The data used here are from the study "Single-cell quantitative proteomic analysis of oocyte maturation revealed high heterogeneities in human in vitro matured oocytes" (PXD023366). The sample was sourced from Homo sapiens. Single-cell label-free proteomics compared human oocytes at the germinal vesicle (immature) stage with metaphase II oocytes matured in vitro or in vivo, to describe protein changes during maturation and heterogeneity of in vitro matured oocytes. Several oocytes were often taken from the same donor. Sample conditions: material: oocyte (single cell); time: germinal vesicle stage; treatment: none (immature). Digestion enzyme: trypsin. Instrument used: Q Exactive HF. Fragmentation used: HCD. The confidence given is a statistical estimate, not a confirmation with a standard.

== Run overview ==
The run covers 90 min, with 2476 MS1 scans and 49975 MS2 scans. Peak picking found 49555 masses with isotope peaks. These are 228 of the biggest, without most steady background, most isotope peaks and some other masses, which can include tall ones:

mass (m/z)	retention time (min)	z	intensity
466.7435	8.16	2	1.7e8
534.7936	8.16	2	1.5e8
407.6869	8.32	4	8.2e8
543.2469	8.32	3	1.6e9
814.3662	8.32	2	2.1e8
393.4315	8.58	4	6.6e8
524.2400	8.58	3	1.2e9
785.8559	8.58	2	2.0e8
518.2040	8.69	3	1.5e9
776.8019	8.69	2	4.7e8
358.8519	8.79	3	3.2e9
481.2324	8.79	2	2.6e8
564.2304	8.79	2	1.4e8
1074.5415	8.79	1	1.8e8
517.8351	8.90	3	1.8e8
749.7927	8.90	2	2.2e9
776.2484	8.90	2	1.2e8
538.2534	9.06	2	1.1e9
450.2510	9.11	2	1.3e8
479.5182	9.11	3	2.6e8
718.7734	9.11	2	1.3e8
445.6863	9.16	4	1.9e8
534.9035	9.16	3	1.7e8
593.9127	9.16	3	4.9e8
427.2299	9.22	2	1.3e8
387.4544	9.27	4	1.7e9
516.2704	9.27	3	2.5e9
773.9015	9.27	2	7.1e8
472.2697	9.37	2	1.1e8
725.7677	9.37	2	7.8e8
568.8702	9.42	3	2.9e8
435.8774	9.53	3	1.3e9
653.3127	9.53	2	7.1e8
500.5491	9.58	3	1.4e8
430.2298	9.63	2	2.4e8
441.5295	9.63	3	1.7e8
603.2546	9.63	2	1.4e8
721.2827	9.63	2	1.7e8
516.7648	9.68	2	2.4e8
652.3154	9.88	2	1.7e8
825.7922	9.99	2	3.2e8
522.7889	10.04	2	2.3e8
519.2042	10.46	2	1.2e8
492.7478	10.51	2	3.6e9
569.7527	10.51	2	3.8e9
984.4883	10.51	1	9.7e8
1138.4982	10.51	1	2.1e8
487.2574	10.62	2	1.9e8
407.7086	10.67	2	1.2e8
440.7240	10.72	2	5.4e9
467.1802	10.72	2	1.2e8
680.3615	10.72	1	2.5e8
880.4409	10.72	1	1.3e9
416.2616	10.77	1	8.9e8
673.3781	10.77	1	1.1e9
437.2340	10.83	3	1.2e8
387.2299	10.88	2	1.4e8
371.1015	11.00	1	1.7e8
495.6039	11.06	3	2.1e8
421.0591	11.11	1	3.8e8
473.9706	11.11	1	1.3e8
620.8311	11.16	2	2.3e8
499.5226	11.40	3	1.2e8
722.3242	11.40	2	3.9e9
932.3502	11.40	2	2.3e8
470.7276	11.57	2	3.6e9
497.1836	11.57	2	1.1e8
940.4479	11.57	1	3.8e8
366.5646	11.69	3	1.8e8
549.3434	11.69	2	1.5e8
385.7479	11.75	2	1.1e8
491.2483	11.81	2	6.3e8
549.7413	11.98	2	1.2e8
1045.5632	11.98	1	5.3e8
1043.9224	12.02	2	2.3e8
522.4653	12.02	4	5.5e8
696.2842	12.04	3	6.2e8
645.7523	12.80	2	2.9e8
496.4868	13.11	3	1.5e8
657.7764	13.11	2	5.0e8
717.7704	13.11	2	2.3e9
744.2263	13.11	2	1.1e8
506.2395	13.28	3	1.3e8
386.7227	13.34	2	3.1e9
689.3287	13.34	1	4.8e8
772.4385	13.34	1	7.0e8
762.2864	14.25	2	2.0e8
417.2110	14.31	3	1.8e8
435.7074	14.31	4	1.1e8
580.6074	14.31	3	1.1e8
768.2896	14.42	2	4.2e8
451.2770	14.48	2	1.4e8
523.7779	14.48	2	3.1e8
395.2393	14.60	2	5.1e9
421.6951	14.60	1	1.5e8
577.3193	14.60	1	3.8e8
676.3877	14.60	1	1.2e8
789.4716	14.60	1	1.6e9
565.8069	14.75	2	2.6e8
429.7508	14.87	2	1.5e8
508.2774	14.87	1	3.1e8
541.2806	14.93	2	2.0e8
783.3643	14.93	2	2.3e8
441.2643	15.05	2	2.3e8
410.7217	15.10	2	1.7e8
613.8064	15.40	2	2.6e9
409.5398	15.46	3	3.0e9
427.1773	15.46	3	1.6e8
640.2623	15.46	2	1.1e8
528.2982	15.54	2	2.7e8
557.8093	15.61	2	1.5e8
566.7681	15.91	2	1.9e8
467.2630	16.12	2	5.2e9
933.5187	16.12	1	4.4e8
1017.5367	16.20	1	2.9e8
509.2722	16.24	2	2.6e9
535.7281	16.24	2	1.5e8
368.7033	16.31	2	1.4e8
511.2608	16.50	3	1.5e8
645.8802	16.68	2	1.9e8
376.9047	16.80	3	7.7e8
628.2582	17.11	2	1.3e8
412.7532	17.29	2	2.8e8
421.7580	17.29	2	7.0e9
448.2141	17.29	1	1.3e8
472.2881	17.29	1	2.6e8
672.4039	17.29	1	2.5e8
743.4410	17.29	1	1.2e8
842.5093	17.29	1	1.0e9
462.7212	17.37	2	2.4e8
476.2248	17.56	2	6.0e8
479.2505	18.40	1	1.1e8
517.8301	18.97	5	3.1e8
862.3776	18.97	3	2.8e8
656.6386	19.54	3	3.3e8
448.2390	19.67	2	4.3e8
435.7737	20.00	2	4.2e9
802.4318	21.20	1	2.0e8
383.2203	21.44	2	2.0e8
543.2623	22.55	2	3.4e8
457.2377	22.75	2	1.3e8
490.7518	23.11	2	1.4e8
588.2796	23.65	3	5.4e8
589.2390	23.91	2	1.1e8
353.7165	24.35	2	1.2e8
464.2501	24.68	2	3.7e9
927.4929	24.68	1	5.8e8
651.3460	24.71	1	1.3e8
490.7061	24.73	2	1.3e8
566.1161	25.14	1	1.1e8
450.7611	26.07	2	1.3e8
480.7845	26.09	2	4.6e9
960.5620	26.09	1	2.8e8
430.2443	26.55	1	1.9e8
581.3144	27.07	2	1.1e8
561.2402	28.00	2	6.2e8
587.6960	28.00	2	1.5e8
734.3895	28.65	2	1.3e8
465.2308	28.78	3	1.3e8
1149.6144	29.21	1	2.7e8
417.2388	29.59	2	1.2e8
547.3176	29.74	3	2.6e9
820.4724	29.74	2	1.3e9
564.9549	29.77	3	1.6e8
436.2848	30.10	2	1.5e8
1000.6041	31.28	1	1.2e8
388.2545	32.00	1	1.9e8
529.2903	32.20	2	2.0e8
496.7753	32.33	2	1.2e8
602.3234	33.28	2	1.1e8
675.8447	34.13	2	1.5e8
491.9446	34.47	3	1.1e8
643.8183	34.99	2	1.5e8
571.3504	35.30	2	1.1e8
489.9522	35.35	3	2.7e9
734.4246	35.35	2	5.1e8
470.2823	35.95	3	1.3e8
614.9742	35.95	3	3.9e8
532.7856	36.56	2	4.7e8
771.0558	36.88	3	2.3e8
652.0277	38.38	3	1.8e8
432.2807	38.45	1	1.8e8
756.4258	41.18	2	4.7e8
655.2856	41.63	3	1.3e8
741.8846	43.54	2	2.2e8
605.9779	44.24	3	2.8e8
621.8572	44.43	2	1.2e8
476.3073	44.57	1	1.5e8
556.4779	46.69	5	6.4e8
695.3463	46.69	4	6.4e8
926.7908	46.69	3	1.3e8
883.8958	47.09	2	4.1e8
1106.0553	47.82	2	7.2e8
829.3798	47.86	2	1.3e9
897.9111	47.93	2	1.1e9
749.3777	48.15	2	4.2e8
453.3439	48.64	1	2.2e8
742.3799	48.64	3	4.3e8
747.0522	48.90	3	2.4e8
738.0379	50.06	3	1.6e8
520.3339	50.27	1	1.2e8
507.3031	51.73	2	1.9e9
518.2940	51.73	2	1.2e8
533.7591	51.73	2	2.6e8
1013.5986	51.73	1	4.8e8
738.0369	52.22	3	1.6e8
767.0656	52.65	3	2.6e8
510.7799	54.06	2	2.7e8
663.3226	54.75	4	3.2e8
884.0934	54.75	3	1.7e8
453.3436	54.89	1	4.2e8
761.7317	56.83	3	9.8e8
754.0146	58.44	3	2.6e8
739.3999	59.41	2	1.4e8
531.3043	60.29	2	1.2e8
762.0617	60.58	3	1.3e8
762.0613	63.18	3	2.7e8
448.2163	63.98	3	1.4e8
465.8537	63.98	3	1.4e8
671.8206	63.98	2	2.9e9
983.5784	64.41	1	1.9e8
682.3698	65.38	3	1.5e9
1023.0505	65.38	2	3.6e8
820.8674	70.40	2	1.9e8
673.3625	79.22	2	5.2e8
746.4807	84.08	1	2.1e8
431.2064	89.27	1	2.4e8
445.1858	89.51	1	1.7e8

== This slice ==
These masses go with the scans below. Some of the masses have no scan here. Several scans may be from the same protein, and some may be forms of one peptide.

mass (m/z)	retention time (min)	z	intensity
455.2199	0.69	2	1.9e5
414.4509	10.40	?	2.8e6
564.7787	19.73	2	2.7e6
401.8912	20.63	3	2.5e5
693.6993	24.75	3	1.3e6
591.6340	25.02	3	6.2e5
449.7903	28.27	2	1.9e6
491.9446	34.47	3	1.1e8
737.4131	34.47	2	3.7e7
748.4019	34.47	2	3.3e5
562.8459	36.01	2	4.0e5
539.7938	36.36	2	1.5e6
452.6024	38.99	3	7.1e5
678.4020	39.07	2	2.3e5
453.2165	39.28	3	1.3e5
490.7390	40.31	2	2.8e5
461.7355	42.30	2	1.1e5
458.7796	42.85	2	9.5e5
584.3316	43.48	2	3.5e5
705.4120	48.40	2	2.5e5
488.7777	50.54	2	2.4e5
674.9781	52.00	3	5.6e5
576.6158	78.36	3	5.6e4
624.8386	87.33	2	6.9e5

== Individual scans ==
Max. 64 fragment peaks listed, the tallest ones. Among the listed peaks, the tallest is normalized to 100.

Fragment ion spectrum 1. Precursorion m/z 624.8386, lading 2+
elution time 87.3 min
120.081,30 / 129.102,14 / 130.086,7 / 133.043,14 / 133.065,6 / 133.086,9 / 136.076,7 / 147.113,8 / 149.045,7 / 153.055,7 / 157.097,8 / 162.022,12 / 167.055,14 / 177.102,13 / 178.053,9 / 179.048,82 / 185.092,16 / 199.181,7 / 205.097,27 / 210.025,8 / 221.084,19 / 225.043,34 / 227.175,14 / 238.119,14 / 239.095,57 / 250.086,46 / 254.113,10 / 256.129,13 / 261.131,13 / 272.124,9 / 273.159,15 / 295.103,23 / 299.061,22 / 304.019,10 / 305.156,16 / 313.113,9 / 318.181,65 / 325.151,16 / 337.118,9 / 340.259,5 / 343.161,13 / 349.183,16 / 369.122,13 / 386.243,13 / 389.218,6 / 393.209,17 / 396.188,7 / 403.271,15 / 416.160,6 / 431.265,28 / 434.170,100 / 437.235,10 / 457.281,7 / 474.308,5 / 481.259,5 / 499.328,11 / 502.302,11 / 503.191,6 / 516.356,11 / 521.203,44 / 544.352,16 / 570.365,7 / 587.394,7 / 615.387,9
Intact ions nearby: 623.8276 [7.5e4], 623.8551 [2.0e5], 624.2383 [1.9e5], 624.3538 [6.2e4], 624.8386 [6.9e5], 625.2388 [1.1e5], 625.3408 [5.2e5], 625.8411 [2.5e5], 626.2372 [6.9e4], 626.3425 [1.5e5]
Best match: GFLLLLASPSAC(cam)
Probability correct: 98%
Close rivals: none in contention
Protein: Inactive protein-arginine deiminase type-6 (PADI6, Q6TGC4)
Identified fragments: immonium F (120.081); immonium C(cam) (133.043); int SP-CO (157.097); a2 (177.102); y1 (179.048); int SP (185.092); int LL-CO (199.181); b2 (205.097); int LL (227.175); int ASP-H2O (238.119); y2 (250.086); int SPS-H2O (254.113); int ASP (256.129); int SPS (272.124); b3 (318.181); y3 (337.118); int LLL (340.259); int ASPS (343.161); a4 (403.271); y4-H2O (416.160); b4 (431.265); y4 (434.170); y5-H2O (503.191); a5 (516.356); y5 (521.203); b5 (544.352)

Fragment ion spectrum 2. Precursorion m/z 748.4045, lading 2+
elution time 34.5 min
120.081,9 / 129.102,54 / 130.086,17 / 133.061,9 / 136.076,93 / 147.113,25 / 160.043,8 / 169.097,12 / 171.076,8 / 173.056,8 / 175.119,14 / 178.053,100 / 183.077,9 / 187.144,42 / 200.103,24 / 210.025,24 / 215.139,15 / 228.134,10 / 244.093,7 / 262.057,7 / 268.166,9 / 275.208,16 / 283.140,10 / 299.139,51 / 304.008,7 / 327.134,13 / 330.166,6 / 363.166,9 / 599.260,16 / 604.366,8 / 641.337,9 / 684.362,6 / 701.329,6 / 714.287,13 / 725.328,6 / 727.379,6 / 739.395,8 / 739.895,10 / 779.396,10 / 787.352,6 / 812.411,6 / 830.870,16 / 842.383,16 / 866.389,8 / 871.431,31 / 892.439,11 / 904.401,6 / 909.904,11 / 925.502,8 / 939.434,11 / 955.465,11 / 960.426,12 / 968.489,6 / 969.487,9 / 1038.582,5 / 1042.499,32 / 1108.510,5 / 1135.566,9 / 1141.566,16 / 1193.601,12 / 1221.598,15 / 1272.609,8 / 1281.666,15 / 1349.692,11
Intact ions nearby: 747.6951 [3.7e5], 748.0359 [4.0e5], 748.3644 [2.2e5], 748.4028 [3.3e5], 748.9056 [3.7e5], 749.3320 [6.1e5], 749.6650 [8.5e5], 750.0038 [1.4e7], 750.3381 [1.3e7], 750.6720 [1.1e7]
Best match: TIDQLLADESLKK with a sodium ion in place of a proton (+21.982 Da); the site is not settled
Probability correct: 90%
Close rivals: none in contention
Protein: Inactive protein-arginine deiminase type-6 (PADI6, Q6TGC4)
Identified fragments: y1-H2O (129.102); y1-NH3 (130.086); y1 (147.113); a2 (187.144); b2 (215.139); y2 (275.208); b3 (330.166); y5 (604.366); y11++ (641.337); prec-H2O++ (739.395); prec-NH3++ (739.895); y7 (812.411); b8 (892.439); y8 (925.502); y9 (1038.582); b10 (1108.510); a11 (1193.601); b11 (1221.598); y11 (1281.666); b12 (1349.692)

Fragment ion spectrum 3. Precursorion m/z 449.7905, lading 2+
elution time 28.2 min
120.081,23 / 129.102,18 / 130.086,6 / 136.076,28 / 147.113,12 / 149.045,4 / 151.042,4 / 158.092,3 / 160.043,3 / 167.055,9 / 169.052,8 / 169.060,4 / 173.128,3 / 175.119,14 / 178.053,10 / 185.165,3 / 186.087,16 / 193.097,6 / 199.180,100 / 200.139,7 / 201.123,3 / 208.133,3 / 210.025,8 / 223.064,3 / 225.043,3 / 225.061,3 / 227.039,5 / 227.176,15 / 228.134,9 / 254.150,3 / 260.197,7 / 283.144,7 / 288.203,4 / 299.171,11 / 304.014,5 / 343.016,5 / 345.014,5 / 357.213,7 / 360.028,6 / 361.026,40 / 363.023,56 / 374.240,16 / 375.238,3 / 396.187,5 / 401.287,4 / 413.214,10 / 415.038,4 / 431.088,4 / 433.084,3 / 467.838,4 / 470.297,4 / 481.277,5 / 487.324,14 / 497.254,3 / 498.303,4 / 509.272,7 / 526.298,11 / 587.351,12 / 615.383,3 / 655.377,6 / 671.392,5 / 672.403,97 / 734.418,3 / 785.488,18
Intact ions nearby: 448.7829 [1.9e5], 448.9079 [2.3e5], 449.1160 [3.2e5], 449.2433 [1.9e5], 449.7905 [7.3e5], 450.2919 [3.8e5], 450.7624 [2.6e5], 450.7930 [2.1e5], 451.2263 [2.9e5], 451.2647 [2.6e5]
Best match: LIGQLNLK
Probability correct: 99%
Close rivals: none in contention
Protein: Ubiquitin carboxyl-terminal hydrolase 9X (USP9X, Q93008) (or a close relative)
Identified fragments: y1-H2O (129.102); y1-NH3 (130.086); y1 (147.113); int GQ-CO (158.092); int GQ (186.087); a2 (199.180); int LN-CO (200.139); b2 (227.176); int LN (228.134); y2 (260.197); int IGQ (299.171); y3-NH3 (357.213); y3 (374.240); int GQLN (413.214); y4-NH3 (470.297); y4 (487.324); y5 (615.383); y6-NH3 (655.377); y6 (672.403); y7 (785.488)

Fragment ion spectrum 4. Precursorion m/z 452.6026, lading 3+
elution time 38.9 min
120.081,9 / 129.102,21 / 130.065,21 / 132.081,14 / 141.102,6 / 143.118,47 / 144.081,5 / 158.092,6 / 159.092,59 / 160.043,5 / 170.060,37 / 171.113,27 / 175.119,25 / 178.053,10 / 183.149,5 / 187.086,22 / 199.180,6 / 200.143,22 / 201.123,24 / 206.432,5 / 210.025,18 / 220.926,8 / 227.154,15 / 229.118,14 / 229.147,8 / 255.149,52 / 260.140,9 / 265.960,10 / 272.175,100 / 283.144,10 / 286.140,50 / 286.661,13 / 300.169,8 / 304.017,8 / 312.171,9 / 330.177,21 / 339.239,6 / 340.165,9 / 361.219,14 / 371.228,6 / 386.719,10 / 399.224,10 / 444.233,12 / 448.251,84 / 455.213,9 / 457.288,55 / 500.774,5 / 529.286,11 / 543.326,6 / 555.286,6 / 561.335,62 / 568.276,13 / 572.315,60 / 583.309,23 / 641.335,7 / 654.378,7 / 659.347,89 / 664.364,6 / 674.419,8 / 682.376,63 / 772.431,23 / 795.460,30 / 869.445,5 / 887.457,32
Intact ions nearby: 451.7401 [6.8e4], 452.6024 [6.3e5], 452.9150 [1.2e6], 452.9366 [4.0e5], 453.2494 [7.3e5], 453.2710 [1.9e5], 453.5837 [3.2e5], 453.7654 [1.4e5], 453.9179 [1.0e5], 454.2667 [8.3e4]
Best match: KPIEDVLLSSVR
Probability correct: 99%
Close rivals: none in contention
Protein: Phosducin-like protein 3 (PDCL3, Q9H2J4)
Identified fragments: y1-NH3 (158.092); y1 (175.119); b3 (339.239); y3 (361.219); y4 (448.251); int PIED (455.213); y9-NH3++ (500.774); y5-H2O (543.326); y5 (561.335); b5 (583.309); a6 (654.378); b6-H2O (664.364); y6 (674.419); b6 (682.376); b7 (795.460)

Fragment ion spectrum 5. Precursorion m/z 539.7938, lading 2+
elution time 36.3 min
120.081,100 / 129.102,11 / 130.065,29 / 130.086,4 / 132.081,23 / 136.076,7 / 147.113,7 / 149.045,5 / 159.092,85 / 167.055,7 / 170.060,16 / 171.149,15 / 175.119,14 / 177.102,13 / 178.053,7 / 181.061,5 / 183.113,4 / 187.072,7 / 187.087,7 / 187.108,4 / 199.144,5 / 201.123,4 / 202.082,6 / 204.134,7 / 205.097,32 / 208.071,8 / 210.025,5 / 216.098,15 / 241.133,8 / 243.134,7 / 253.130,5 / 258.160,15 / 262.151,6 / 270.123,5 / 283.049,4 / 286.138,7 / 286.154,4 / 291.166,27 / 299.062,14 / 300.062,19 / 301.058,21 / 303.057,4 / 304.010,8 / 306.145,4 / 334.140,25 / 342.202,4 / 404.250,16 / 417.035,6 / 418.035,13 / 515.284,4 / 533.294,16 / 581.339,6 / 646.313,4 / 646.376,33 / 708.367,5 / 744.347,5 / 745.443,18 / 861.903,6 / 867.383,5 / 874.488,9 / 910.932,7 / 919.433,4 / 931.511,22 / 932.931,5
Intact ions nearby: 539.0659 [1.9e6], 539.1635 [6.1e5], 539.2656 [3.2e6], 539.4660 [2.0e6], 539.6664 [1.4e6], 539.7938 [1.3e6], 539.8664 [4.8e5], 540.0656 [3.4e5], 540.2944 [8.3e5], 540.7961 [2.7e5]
Best match: FGEVLEISGK
Probability correct: 99%
Close rivals: none in contention
Protein: Phosducin-like protein 3 (PDCL3, Q9H2J4)
Identified fragments: immonium F (120.081); y1-H2O (129.102); y1-NH3 (130.086); y1 (147.113); a2 (177.102); int IS-H2O (183.113); int GE (187.072); b2-H2O (187.087); y2-NH3 (187.108); int IS (201.123); y2 (204.134); b2 (205.097); int LE (243.134); int GEV (286.138); y3 (291.166); a3 (306.145); b3 (334.140); int EVL (342.202); y4 (404.250); y5-H2O (515.284); y5 (533.294); y6 (646.376); y7 (745.443); y8 (874.488); y9 (931.511)

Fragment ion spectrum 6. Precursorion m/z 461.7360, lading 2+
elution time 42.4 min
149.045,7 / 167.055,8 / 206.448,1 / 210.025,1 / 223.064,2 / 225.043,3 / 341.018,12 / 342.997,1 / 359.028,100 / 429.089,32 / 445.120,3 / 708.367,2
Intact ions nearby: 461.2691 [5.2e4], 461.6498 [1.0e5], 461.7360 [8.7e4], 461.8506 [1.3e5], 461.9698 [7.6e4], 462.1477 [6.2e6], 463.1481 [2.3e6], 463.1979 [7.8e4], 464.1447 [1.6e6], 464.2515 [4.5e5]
Best match: DVAIDFSR
Probability correct: 60%
Close rivals: none in contention
Protein: Zinc finger protein 573 (ZNF573, Q86YE8) (or a close relative), if the peptide is right
Identified fragments: y6 (708.367)

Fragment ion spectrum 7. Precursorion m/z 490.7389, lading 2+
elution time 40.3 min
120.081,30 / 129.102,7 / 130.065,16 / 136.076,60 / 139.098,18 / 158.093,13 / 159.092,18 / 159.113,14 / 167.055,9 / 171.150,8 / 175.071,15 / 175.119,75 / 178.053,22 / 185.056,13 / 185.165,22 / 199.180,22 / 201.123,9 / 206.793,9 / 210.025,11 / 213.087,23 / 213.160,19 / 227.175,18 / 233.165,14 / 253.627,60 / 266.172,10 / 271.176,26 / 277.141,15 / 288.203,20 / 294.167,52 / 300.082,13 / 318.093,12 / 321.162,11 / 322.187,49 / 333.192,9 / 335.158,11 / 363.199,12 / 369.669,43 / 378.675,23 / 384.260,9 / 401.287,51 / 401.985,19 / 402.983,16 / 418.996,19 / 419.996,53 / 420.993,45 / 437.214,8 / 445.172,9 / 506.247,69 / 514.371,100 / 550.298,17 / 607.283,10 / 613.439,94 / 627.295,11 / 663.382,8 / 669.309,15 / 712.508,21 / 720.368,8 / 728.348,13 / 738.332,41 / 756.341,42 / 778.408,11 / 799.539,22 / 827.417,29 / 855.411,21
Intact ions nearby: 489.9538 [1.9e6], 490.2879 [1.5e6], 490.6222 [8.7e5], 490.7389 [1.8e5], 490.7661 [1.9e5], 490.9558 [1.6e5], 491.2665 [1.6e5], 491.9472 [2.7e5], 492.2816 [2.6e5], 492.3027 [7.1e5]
Best match: DSDIIDFR
Probability correct: 99%
Close rivals: none in contention
Protein: Intermembrane lipid transfer protein VPS13C (VPS13C, Q709C8)
Identified fragments: immonium F (120.081); y1-NH3 (158.093); a2 (175.071); y1 (175.119); b2-H2O (185.056); b3-H2O (300.082); b3 (318.093); y2 (322.187); y3 (437.214); y4 (550.298); y5 (663.382); y6 (778.408)
Probably co-isolated: RHPDYSVVLLLR (3+), giving y2 (288.203); b2 (294.167); y3 (401.287); b4 (506.247); y4 (514.371); y5 (613.439); b5 (669.309); y6 (712.508); b6 (756.341); y7 (799.539); b7 (855.411)

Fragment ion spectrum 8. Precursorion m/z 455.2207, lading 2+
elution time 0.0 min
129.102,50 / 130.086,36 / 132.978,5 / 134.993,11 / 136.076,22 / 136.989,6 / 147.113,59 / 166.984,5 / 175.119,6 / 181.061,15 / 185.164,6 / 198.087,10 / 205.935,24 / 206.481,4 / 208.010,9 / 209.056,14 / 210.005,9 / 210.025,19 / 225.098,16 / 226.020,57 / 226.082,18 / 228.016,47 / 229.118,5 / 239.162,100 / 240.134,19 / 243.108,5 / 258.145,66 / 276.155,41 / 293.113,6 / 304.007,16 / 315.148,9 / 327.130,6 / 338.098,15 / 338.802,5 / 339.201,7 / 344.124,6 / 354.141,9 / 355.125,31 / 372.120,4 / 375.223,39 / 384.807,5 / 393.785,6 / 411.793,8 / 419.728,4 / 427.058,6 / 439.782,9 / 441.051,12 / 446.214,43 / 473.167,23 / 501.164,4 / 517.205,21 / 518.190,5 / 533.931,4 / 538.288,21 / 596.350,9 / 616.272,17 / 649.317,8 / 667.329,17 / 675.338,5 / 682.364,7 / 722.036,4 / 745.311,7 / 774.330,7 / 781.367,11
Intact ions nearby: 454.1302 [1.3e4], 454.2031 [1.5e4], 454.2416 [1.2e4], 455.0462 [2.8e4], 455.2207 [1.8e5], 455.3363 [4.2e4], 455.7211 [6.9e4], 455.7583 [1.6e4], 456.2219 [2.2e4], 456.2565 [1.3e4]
Best match: QNEYVEK
Probability correct: 99%
Close rivals: none in contention
Protein: Inactive protein-arginine deiminase type-6 (PADI6, Q6TGC4)
Identified fragments: y1-H2O (129.102); y1-NH3 (130.086); immonium Y (136.076); y1 (147.113); b2-H2O (225.098); b2-NH3 (226.082); int VE (229.118); b2 (243.108); y2-H2O (258.145); y2 (276.155); int EY (293.113); b3-H2O (354.141); b3-NH3 (355.125); y3 (375.223); prec-H2O++ (446.214); b4-H2O (517.205); b4-NH3 (518.190); y4 (538.288); b5-H2O (616.272); y5-H2O (649.317); y5 (667.329); b6-H2O (745.311); y6 (781.367)

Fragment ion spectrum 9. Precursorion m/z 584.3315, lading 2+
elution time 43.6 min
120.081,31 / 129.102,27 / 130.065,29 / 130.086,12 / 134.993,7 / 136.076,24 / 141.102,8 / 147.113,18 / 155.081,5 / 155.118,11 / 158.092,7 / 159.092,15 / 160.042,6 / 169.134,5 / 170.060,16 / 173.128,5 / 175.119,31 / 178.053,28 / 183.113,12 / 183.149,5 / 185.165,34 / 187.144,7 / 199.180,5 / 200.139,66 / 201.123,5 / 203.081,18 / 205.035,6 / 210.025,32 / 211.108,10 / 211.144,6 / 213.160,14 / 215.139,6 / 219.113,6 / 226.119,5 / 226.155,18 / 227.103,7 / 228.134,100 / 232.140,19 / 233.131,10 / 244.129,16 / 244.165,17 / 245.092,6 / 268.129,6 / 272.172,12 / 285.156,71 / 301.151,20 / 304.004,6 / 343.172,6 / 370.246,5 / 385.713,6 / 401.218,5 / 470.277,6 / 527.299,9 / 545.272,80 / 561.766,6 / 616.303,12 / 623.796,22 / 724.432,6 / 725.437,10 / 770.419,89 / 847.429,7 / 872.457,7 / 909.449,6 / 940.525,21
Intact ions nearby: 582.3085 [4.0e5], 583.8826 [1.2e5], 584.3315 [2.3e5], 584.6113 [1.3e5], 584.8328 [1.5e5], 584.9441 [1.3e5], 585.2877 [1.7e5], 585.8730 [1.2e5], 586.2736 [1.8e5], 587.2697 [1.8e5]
Best match: NLGIPKPFGPQ
Probability correct: 99%
Close rivals: none in contention
Protein: Inactive protein-arginine deiminase type-6 (PADI6, Q6TGC4)
Identified fragments: immonium F (120.081); int GP (155.081); int IP-CO (183.149); a2 (200.139); b2-NH3 (211.108); int IP (211.144); y2-H2O (226.119); int PK (226.155); y2-NH3 (227.103); b2 (228.134); y2 (244.129); b3-NH3 (268.129); b3 (285.156); y3 (301.151); y7++ (385.713); int PKPF (470.277); int PKPFG (527.299); y5 (545.272); y7 (770.419); y9 (940.525)

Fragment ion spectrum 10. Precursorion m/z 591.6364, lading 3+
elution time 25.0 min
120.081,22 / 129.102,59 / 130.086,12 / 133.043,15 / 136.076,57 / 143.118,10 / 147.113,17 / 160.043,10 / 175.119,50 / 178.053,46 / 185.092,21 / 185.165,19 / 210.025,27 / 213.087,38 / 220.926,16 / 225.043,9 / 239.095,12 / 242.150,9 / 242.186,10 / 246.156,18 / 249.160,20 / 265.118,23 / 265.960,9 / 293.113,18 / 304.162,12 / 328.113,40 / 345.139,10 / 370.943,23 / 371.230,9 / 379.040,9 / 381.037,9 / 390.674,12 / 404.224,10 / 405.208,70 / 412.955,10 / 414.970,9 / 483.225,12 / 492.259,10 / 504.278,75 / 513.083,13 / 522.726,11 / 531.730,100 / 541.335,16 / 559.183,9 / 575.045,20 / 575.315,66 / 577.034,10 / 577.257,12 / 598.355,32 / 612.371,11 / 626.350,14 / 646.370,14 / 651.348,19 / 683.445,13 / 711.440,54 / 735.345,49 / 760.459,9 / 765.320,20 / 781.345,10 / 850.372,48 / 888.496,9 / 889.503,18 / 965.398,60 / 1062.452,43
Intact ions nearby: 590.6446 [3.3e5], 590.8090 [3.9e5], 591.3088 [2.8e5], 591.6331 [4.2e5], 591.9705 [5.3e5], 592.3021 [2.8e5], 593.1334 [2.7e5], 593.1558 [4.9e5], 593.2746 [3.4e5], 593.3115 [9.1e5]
Best match: LKEVAGLPDDC(cam)AVTER
Probability correct: 99%
Close rivals: none in contention
Protein: Mevalonate kinase (MVK, Q03426)
Identified fragments: immonium C(cam) (133.043); y1 (175.119); int PD-CO (185.092); int PD (213.087); int AGL (242.150); b2 (242.186); y2 (304.162); int PDD (328.113); b3 (371.230); y3 (405.208); y4 (504.278); y9-H2O++ (522.726); y9++ (531.730); b5 (541.335); int PDDC(cam)A (559.183); y5 (575.315); b6 (598.355); a7 (683.445); b7 (711.440); y6 (735.345); y7 (850.372); y8 (965.398); y9 (1062.452)

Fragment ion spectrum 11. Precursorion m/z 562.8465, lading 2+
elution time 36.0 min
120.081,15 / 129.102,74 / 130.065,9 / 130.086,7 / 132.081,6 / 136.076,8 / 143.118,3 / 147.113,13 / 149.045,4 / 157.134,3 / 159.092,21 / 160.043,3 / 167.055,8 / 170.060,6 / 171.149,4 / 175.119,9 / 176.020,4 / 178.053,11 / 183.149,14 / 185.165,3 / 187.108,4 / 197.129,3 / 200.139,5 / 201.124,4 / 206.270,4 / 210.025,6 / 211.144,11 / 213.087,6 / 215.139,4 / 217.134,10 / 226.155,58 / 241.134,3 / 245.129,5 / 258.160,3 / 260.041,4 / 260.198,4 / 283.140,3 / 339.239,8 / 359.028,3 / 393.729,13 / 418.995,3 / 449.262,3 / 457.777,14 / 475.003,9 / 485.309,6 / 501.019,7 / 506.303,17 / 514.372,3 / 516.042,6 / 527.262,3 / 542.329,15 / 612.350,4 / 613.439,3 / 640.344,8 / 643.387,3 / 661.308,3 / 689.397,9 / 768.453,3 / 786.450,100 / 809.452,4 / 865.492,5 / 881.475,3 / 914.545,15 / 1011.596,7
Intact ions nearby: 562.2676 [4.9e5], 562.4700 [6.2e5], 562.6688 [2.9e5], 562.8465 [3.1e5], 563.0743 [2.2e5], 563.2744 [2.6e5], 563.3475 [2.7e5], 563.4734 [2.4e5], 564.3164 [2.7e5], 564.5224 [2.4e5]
Best match: IPKPFGPQIK
Probability correct: 99%
Close rivals: none in contention
Protein: Inactive protein-arginine deiminase type-6 (PADI6, Q6TGC4)
Identified fragments: immonium F (120.081); y1-H2O (129.102); y1-NH3 (130.086); y1 (147.113); a2 (183.149); b2 (211.144); int PF-CO (217.134); int PK (226.155); int PF (245.129); y2 (260.198); int GPQ (283.140); b3 (339.239); y7++ (393.729); y8-NH3++ (449.262); y8++ (457.777); y4 (485.309); y9++ (506.303); int PFGPQ (527.262); y5 (542.329); int PFGPQI (640.344); y6 (689.397); y7 (786.450); b8 (865.492); y8 (914.545); y9 (1011.596)

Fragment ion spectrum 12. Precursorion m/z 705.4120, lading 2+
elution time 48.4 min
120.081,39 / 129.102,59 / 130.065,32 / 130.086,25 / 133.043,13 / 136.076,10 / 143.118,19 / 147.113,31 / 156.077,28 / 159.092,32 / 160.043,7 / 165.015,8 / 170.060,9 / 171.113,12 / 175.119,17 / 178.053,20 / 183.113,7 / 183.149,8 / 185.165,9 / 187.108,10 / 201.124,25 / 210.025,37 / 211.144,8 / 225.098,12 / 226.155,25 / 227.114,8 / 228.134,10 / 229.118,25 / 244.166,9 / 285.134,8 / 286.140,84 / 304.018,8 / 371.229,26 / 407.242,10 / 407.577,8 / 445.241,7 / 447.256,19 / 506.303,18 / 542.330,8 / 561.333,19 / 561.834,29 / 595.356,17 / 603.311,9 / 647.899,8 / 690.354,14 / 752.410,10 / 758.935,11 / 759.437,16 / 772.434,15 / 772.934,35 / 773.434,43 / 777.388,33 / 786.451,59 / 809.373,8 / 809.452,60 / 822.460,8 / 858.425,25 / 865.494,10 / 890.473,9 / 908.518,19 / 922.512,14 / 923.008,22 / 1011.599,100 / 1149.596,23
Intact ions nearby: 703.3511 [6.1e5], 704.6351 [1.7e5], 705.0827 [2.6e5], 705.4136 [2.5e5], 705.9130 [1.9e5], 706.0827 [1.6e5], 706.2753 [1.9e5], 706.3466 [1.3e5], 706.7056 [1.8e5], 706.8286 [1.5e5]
Relative to scan 11, the neutral mass is about 285.13 Da heavier. Shared peaks include that scan's y1, y5, y7, y9 and y9++.
Best match: N(deam)LGIPKPFGPQIK
Probability correct: 99%
Close rivals: none in contention
Protein: Inactive protein-arginine deiminase type-6 (PADI6, Q6TGC4)
Identified fragments: immonium F (120.081); y1-H2O (129.102); y1-NH3 (130.086); y1 (147.113); a2 (201.124); b2 (229.118); b3 (286.140); y3-NH3 (371.229); y9++ (506.303); y5 (542.330); y12++ (647.899); y7 (786.451); y9 (1011.599)

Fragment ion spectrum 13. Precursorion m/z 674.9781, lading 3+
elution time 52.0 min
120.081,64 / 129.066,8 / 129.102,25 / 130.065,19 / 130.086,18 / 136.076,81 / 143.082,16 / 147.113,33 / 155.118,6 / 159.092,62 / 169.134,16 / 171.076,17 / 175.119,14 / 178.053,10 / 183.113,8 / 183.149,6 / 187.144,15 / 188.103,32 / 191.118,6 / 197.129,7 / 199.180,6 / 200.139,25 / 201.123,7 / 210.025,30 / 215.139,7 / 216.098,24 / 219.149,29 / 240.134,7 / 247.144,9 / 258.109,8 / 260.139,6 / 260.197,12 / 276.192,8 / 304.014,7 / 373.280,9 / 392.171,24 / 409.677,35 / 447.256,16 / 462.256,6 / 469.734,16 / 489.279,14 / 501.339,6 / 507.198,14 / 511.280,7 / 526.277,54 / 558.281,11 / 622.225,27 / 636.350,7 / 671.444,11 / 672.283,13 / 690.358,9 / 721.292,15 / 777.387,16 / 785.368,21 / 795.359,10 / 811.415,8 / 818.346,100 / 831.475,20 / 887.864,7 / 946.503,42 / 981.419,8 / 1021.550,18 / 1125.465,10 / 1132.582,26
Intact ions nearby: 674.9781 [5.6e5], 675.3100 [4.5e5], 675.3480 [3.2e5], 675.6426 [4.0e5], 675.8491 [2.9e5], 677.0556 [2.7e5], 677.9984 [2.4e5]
Best match: LDQEDALLGSYPVDDGC(cam)R
Probability correct: 99%
Close rivals: none in contention
Protein: Tubulin-folding cofactor B (TBCB, Q99426)
Identified fragments: immonium Y (136.076); y1 (175.119); a2 (201.123); y3 (392.171); y7++ (409.677); y4 (507.198); y5 (622.225); b6 (672.283); y6 (721.292); b7 (785.368); y7 (818.346); y8 (981.419); y10 (1125.465)
Probably co-isolated: NTWDC(cam)GLQILK (2+), giving y1 (147.113); b2 (216.098); y2 (260.197); y3 (373.280); y4 (501.339); y6 (671.444); y7 (831.475); y8 (946.503); y9 (1132.582)

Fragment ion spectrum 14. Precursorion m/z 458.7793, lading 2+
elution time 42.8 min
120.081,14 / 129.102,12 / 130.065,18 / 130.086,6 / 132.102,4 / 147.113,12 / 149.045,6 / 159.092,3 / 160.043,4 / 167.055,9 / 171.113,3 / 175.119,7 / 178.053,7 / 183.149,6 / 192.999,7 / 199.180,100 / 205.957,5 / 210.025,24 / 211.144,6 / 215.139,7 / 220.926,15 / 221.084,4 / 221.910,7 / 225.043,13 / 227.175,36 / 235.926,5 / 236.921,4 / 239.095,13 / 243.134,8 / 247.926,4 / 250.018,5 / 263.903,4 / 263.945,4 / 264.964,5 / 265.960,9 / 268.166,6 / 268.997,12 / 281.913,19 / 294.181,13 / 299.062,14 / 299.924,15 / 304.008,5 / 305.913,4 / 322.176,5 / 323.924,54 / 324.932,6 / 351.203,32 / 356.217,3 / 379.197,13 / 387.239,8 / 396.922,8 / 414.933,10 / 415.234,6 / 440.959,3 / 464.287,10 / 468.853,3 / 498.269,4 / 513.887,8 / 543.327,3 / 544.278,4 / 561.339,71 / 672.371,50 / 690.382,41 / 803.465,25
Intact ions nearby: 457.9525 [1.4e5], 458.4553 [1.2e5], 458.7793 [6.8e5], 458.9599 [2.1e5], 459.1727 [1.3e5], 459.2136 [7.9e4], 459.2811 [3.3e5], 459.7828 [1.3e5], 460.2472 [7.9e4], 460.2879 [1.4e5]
Best match: LLEPLGFK
Probability correct: 99%
Close rivals: none in contention
Protein: Inactive protein-arginine deiminase type-6 (PADI6, Q6TGC4)
Identified fragments: immonium F (120.081); y1-H2O (129.102); y1-NH3 (130.086); y1 (147.113); int LG (171.113); int PL-CO (183.149); a2 (199.180); int PL (211.144); int LE-CO (215.139); b2 (227.175); int LE (243.134); int PLG (268.166); y2 (294.181); y3 (351.203); b3 (356.217); int PLGF (415.234); y4 (464.287); y5 (561.339); y6-H2O (672.371); y6 (690.382); y7 (803.465)

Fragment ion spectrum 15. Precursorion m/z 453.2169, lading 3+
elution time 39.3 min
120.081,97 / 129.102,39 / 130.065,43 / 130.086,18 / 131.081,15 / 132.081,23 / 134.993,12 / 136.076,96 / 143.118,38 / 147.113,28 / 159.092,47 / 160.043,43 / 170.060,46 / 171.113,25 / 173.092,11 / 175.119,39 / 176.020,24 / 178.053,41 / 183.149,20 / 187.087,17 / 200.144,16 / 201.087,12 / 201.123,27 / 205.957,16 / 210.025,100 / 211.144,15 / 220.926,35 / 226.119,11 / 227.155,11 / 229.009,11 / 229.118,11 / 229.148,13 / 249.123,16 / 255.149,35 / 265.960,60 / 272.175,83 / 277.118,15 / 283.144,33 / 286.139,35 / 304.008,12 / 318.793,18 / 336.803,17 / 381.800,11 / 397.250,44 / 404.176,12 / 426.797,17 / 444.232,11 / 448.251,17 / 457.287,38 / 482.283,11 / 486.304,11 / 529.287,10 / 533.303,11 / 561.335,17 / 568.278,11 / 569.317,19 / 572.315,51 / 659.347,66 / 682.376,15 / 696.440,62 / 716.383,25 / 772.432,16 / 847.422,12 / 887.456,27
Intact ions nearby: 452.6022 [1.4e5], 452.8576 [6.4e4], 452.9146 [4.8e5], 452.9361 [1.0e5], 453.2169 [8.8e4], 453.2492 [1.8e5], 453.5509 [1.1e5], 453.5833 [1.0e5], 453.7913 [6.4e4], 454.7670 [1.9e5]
Best match: YFEAMFSHGLR
Probability correct: 99%
Close rivals: none in contention
Protein: Kelch-like protein 25 (KLHL25, Q9H0H3)
Identified fragments: immonium F (120.081); immonium Y (136.076); y1 (175.119); a2 (283.144); y4 (482.283); y5 (569.317); y6 (716.383); y7 (847.422)

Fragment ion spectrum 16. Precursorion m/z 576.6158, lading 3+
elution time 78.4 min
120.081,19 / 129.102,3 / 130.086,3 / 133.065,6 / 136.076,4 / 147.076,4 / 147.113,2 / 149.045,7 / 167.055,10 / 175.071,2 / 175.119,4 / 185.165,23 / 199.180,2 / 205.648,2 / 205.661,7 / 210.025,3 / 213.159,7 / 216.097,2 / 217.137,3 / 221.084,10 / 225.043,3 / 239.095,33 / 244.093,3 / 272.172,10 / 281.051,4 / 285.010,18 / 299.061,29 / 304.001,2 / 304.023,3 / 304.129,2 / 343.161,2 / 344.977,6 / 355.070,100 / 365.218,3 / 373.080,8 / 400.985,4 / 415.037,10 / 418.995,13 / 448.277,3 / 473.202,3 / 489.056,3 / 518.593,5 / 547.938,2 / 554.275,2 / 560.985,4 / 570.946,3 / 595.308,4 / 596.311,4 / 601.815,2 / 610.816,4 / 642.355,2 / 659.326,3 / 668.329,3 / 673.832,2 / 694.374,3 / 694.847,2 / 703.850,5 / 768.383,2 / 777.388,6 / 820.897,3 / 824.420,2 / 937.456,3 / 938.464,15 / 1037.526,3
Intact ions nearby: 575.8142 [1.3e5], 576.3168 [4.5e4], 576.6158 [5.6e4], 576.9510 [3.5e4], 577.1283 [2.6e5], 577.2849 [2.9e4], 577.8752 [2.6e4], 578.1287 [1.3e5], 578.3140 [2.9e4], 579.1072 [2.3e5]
Best match: SSFADISNLLQIEPR, carrying a calcium ion in place of two protons (+37.947 Da) at an undetermined site
Probability correct: 70%
Close rivals: none in contention
Protein: Mitochondrial import receptor subunit TOM34 (TOMM34, Q15785), if the peptide is right
Identified fragments: immonium F (120.081); a2 (147.076); b2 (175.071); y1 (175.119); y2 (272.172); b3-H2O (304.129); y13+++ (518.593); y9++ (554.275); y10-H2O++ (601.815); y10++ (610.816); y11-H2O++ (659.326); y11++ (668.329); y12-H2O++ (694.847); y12++ (703.850); y13-H2O++ (768.383); y13++ (777.388); y14++ (820.897)

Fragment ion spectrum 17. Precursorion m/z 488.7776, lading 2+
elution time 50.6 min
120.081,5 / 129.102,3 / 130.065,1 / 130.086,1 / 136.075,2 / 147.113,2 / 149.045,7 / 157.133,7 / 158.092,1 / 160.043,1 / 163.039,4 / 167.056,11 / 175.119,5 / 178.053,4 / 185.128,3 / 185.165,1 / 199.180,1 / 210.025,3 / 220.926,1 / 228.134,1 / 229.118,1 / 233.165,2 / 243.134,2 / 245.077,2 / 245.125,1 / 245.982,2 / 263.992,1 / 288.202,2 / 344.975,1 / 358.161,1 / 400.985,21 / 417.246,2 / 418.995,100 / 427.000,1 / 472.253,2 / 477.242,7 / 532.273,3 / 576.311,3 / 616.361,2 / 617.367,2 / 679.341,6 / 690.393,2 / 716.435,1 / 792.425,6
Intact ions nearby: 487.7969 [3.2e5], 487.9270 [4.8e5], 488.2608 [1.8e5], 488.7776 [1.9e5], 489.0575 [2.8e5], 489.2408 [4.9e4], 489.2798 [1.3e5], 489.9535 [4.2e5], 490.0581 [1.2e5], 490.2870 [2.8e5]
Best match: ALLFDELR
Probability correct: 99%
Close rivals: none in contention
Protein: Inactive protein-arginine deiminase type-6 (PADI6, Q6TGC4)
Identified fragments: immonium F (120.081); a2 (157.133); y1-NH3 (158.092); y1 (175.119); b2 (185.128); y2 (288.202); y3 (417.246); y4 (532.273); y5 (679.341); y6 (792.425)

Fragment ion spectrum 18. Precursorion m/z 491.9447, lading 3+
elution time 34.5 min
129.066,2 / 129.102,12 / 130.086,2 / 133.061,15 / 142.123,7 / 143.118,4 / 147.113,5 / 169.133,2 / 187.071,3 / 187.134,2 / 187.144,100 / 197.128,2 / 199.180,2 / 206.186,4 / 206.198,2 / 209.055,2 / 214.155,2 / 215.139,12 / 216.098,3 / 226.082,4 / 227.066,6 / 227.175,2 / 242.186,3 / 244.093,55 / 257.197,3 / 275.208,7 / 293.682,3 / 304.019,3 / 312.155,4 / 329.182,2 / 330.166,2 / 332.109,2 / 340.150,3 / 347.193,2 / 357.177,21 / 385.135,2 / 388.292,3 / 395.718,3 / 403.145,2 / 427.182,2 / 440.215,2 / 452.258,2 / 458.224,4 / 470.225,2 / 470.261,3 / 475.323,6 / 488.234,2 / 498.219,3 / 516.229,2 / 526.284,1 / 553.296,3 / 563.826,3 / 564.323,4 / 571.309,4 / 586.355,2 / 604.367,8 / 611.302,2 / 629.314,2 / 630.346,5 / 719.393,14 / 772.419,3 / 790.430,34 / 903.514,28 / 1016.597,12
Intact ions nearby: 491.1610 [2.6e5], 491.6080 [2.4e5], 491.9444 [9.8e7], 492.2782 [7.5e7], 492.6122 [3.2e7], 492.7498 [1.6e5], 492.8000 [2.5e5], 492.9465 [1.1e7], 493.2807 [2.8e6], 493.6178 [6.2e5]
Against scan 2, the neutral mass is about 21.98 Da lighter. Recurring here: that scan's b2, b3, y1, y2 and y5. Shifted by that mass, divided by the ion's charge: that scan's y7 to 790.430, y8 to 903.514, y9 to 1016.597, y11++ to 630.346.
Best match: TIDQLLADESLKK
Probability correct: 99%
Close rivals: none in contention
Protein: Inactive protein-arginine deiminase type-6 (PADI6, Q6TGC4)
Identified fragments: y1-H2O (129.102); y1-NH3 (130.086); y1 (147.113); int AD (187.071); a2 (187.144); b2-H2O (197.128); int LL-CO (199.180); b2 (215.139); int DQ-CO (216.098); int LL (227.175); int LK (242.186); int DQ (244.093); y2-H2O (257.197); y2 (275.208); y5-H2O++ (293.682); b3-H2O (312.155); b3 (330.166); int DES (332.109); int IDQ (357.177); y3 (388.292); y7++ (395.718); int ADES (403.145); b4-H2O (440.215); y8++ (452.258); b4 (458.224); int IDQL (470.261); y4 (475.323); b5-H2O (553.296); y10-H2O++ (563.826); y10-NH3++ (564.323); b5 (571.309); y5-H2O (586.355); y5 (604.367); y11++ (630.346); y6 (719.393); y7-H2O (772.419); y7 (790.430); y8 (903.514); y9 (1016.597)

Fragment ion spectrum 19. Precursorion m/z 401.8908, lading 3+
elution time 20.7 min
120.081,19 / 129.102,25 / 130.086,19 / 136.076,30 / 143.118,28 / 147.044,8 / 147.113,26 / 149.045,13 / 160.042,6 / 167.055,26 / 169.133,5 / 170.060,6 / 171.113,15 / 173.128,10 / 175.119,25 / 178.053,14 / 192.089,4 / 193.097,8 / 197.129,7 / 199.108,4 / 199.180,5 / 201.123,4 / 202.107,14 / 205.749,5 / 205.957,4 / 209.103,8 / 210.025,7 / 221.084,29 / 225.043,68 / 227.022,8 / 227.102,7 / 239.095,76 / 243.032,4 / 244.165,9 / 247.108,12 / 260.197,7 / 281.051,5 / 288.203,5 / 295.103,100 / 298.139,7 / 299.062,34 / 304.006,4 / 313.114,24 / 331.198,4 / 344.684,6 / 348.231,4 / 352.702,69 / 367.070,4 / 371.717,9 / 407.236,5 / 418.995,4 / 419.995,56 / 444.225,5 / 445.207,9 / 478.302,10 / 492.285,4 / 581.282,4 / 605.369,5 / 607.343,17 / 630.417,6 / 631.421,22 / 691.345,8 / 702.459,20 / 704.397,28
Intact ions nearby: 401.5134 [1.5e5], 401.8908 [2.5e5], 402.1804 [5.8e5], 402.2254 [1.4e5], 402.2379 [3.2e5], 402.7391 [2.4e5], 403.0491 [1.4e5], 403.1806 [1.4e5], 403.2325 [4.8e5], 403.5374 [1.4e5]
Best match: QYVAHIMTLK
Probability correct: 90%
Close rivals: none in contention
Protein: Intermembrane lipid transfer protein VPS13C (VPS13C, Q709C8)
Identified fragments: y1-H2O (129.102); y1-NH3 (130.086); immonium Y (136.076); y1 (147.113); y2 (260.197); y6++ (371.717); y7++ (407.236); b4-H2O (444.225); b4-NH3 (445.207); y4 (492.285); b5-H2O (581.282); y5 (605.369)

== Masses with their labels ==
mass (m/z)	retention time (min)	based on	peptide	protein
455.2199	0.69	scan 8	QNEYVEK	PADI6
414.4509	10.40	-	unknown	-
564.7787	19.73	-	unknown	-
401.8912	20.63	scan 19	QYVAHIMTLK	VPS13C
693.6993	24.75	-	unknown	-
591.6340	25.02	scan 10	LKEVAGLPDDC(cam)AVTER	MVK
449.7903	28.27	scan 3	LIGQLNLK	USP9X (or a close relative)
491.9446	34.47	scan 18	TIDQLLADESLKK	PADI6
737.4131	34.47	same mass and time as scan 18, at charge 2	TIDQLLADESLKK	PADI6
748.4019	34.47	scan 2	TIDQLLADESLKK, carrying a sodium ion in place of a proton (+21.982 Da) at an undetermined site	PADI6
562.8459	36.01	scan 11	IPKPFGPQIK	PADI6
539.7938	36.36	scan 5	FGEVLEISGK	PDCL3
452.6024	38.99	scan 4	KPIEDVLLSSVR	PDCL3
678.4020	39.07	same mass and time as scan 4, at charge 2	KPIEDVLLSSVR	PDCL3
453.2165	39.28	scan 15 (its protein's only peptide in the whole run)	YFEAMFSHGLR	KLHL25 (rests on one peptide)
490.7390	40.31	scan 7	DSDIIDFR	VPS13C
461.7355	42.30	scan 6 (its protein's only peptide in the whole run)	DVAIDFSR (uncertain)	ZNF573 (or a close relative), if the peptide is right (rests on one peptide)
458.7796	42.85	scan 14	LLEPLGFK	PADI6
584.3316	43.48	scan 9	NLGIPKPFGPQ	PADI6
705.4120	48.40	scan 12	N(deam)LGIPKPFGPQIK	PADI6
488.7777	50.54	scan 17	ALLFDELR	PADI6
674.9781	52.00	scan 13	LDQEDALLGSYPVDDGC(cam)R	TBCB
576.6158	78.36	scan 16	SSFADISNLLQIEPR with a calcium ion in place of two protons (+37.947 Da) (unlocalised) (uncertain)	TOMM34, if the peptide is right
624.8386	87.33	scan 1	GFLLLLASPSAC(cam)	PADI6

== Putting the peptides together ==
- Scans 1, 2, 8, 9, 11, 12, 14, 17 and 18: 8 peptides of Inactive protein-arginine deiminase type-6 (PADI6, Q6TGC4). These scans cover residues 499-510, 525-532, 545-564, 626-638 and 650-657 of its 694 residues.
- Scans 4 and 5: 2 peptides of Phosducin-like protein 3 (PDCL3, Q9H2J4). These scans cover residues 91-100 and 214-225 of its 239 residues.
- Scans 7 and 19: 2 peptides of Intermembrane lipid transfer protein VPS13C (VPS13C, Q709C8). These scans cover residues 526-535 and 1078-1085 of its 3753 residues.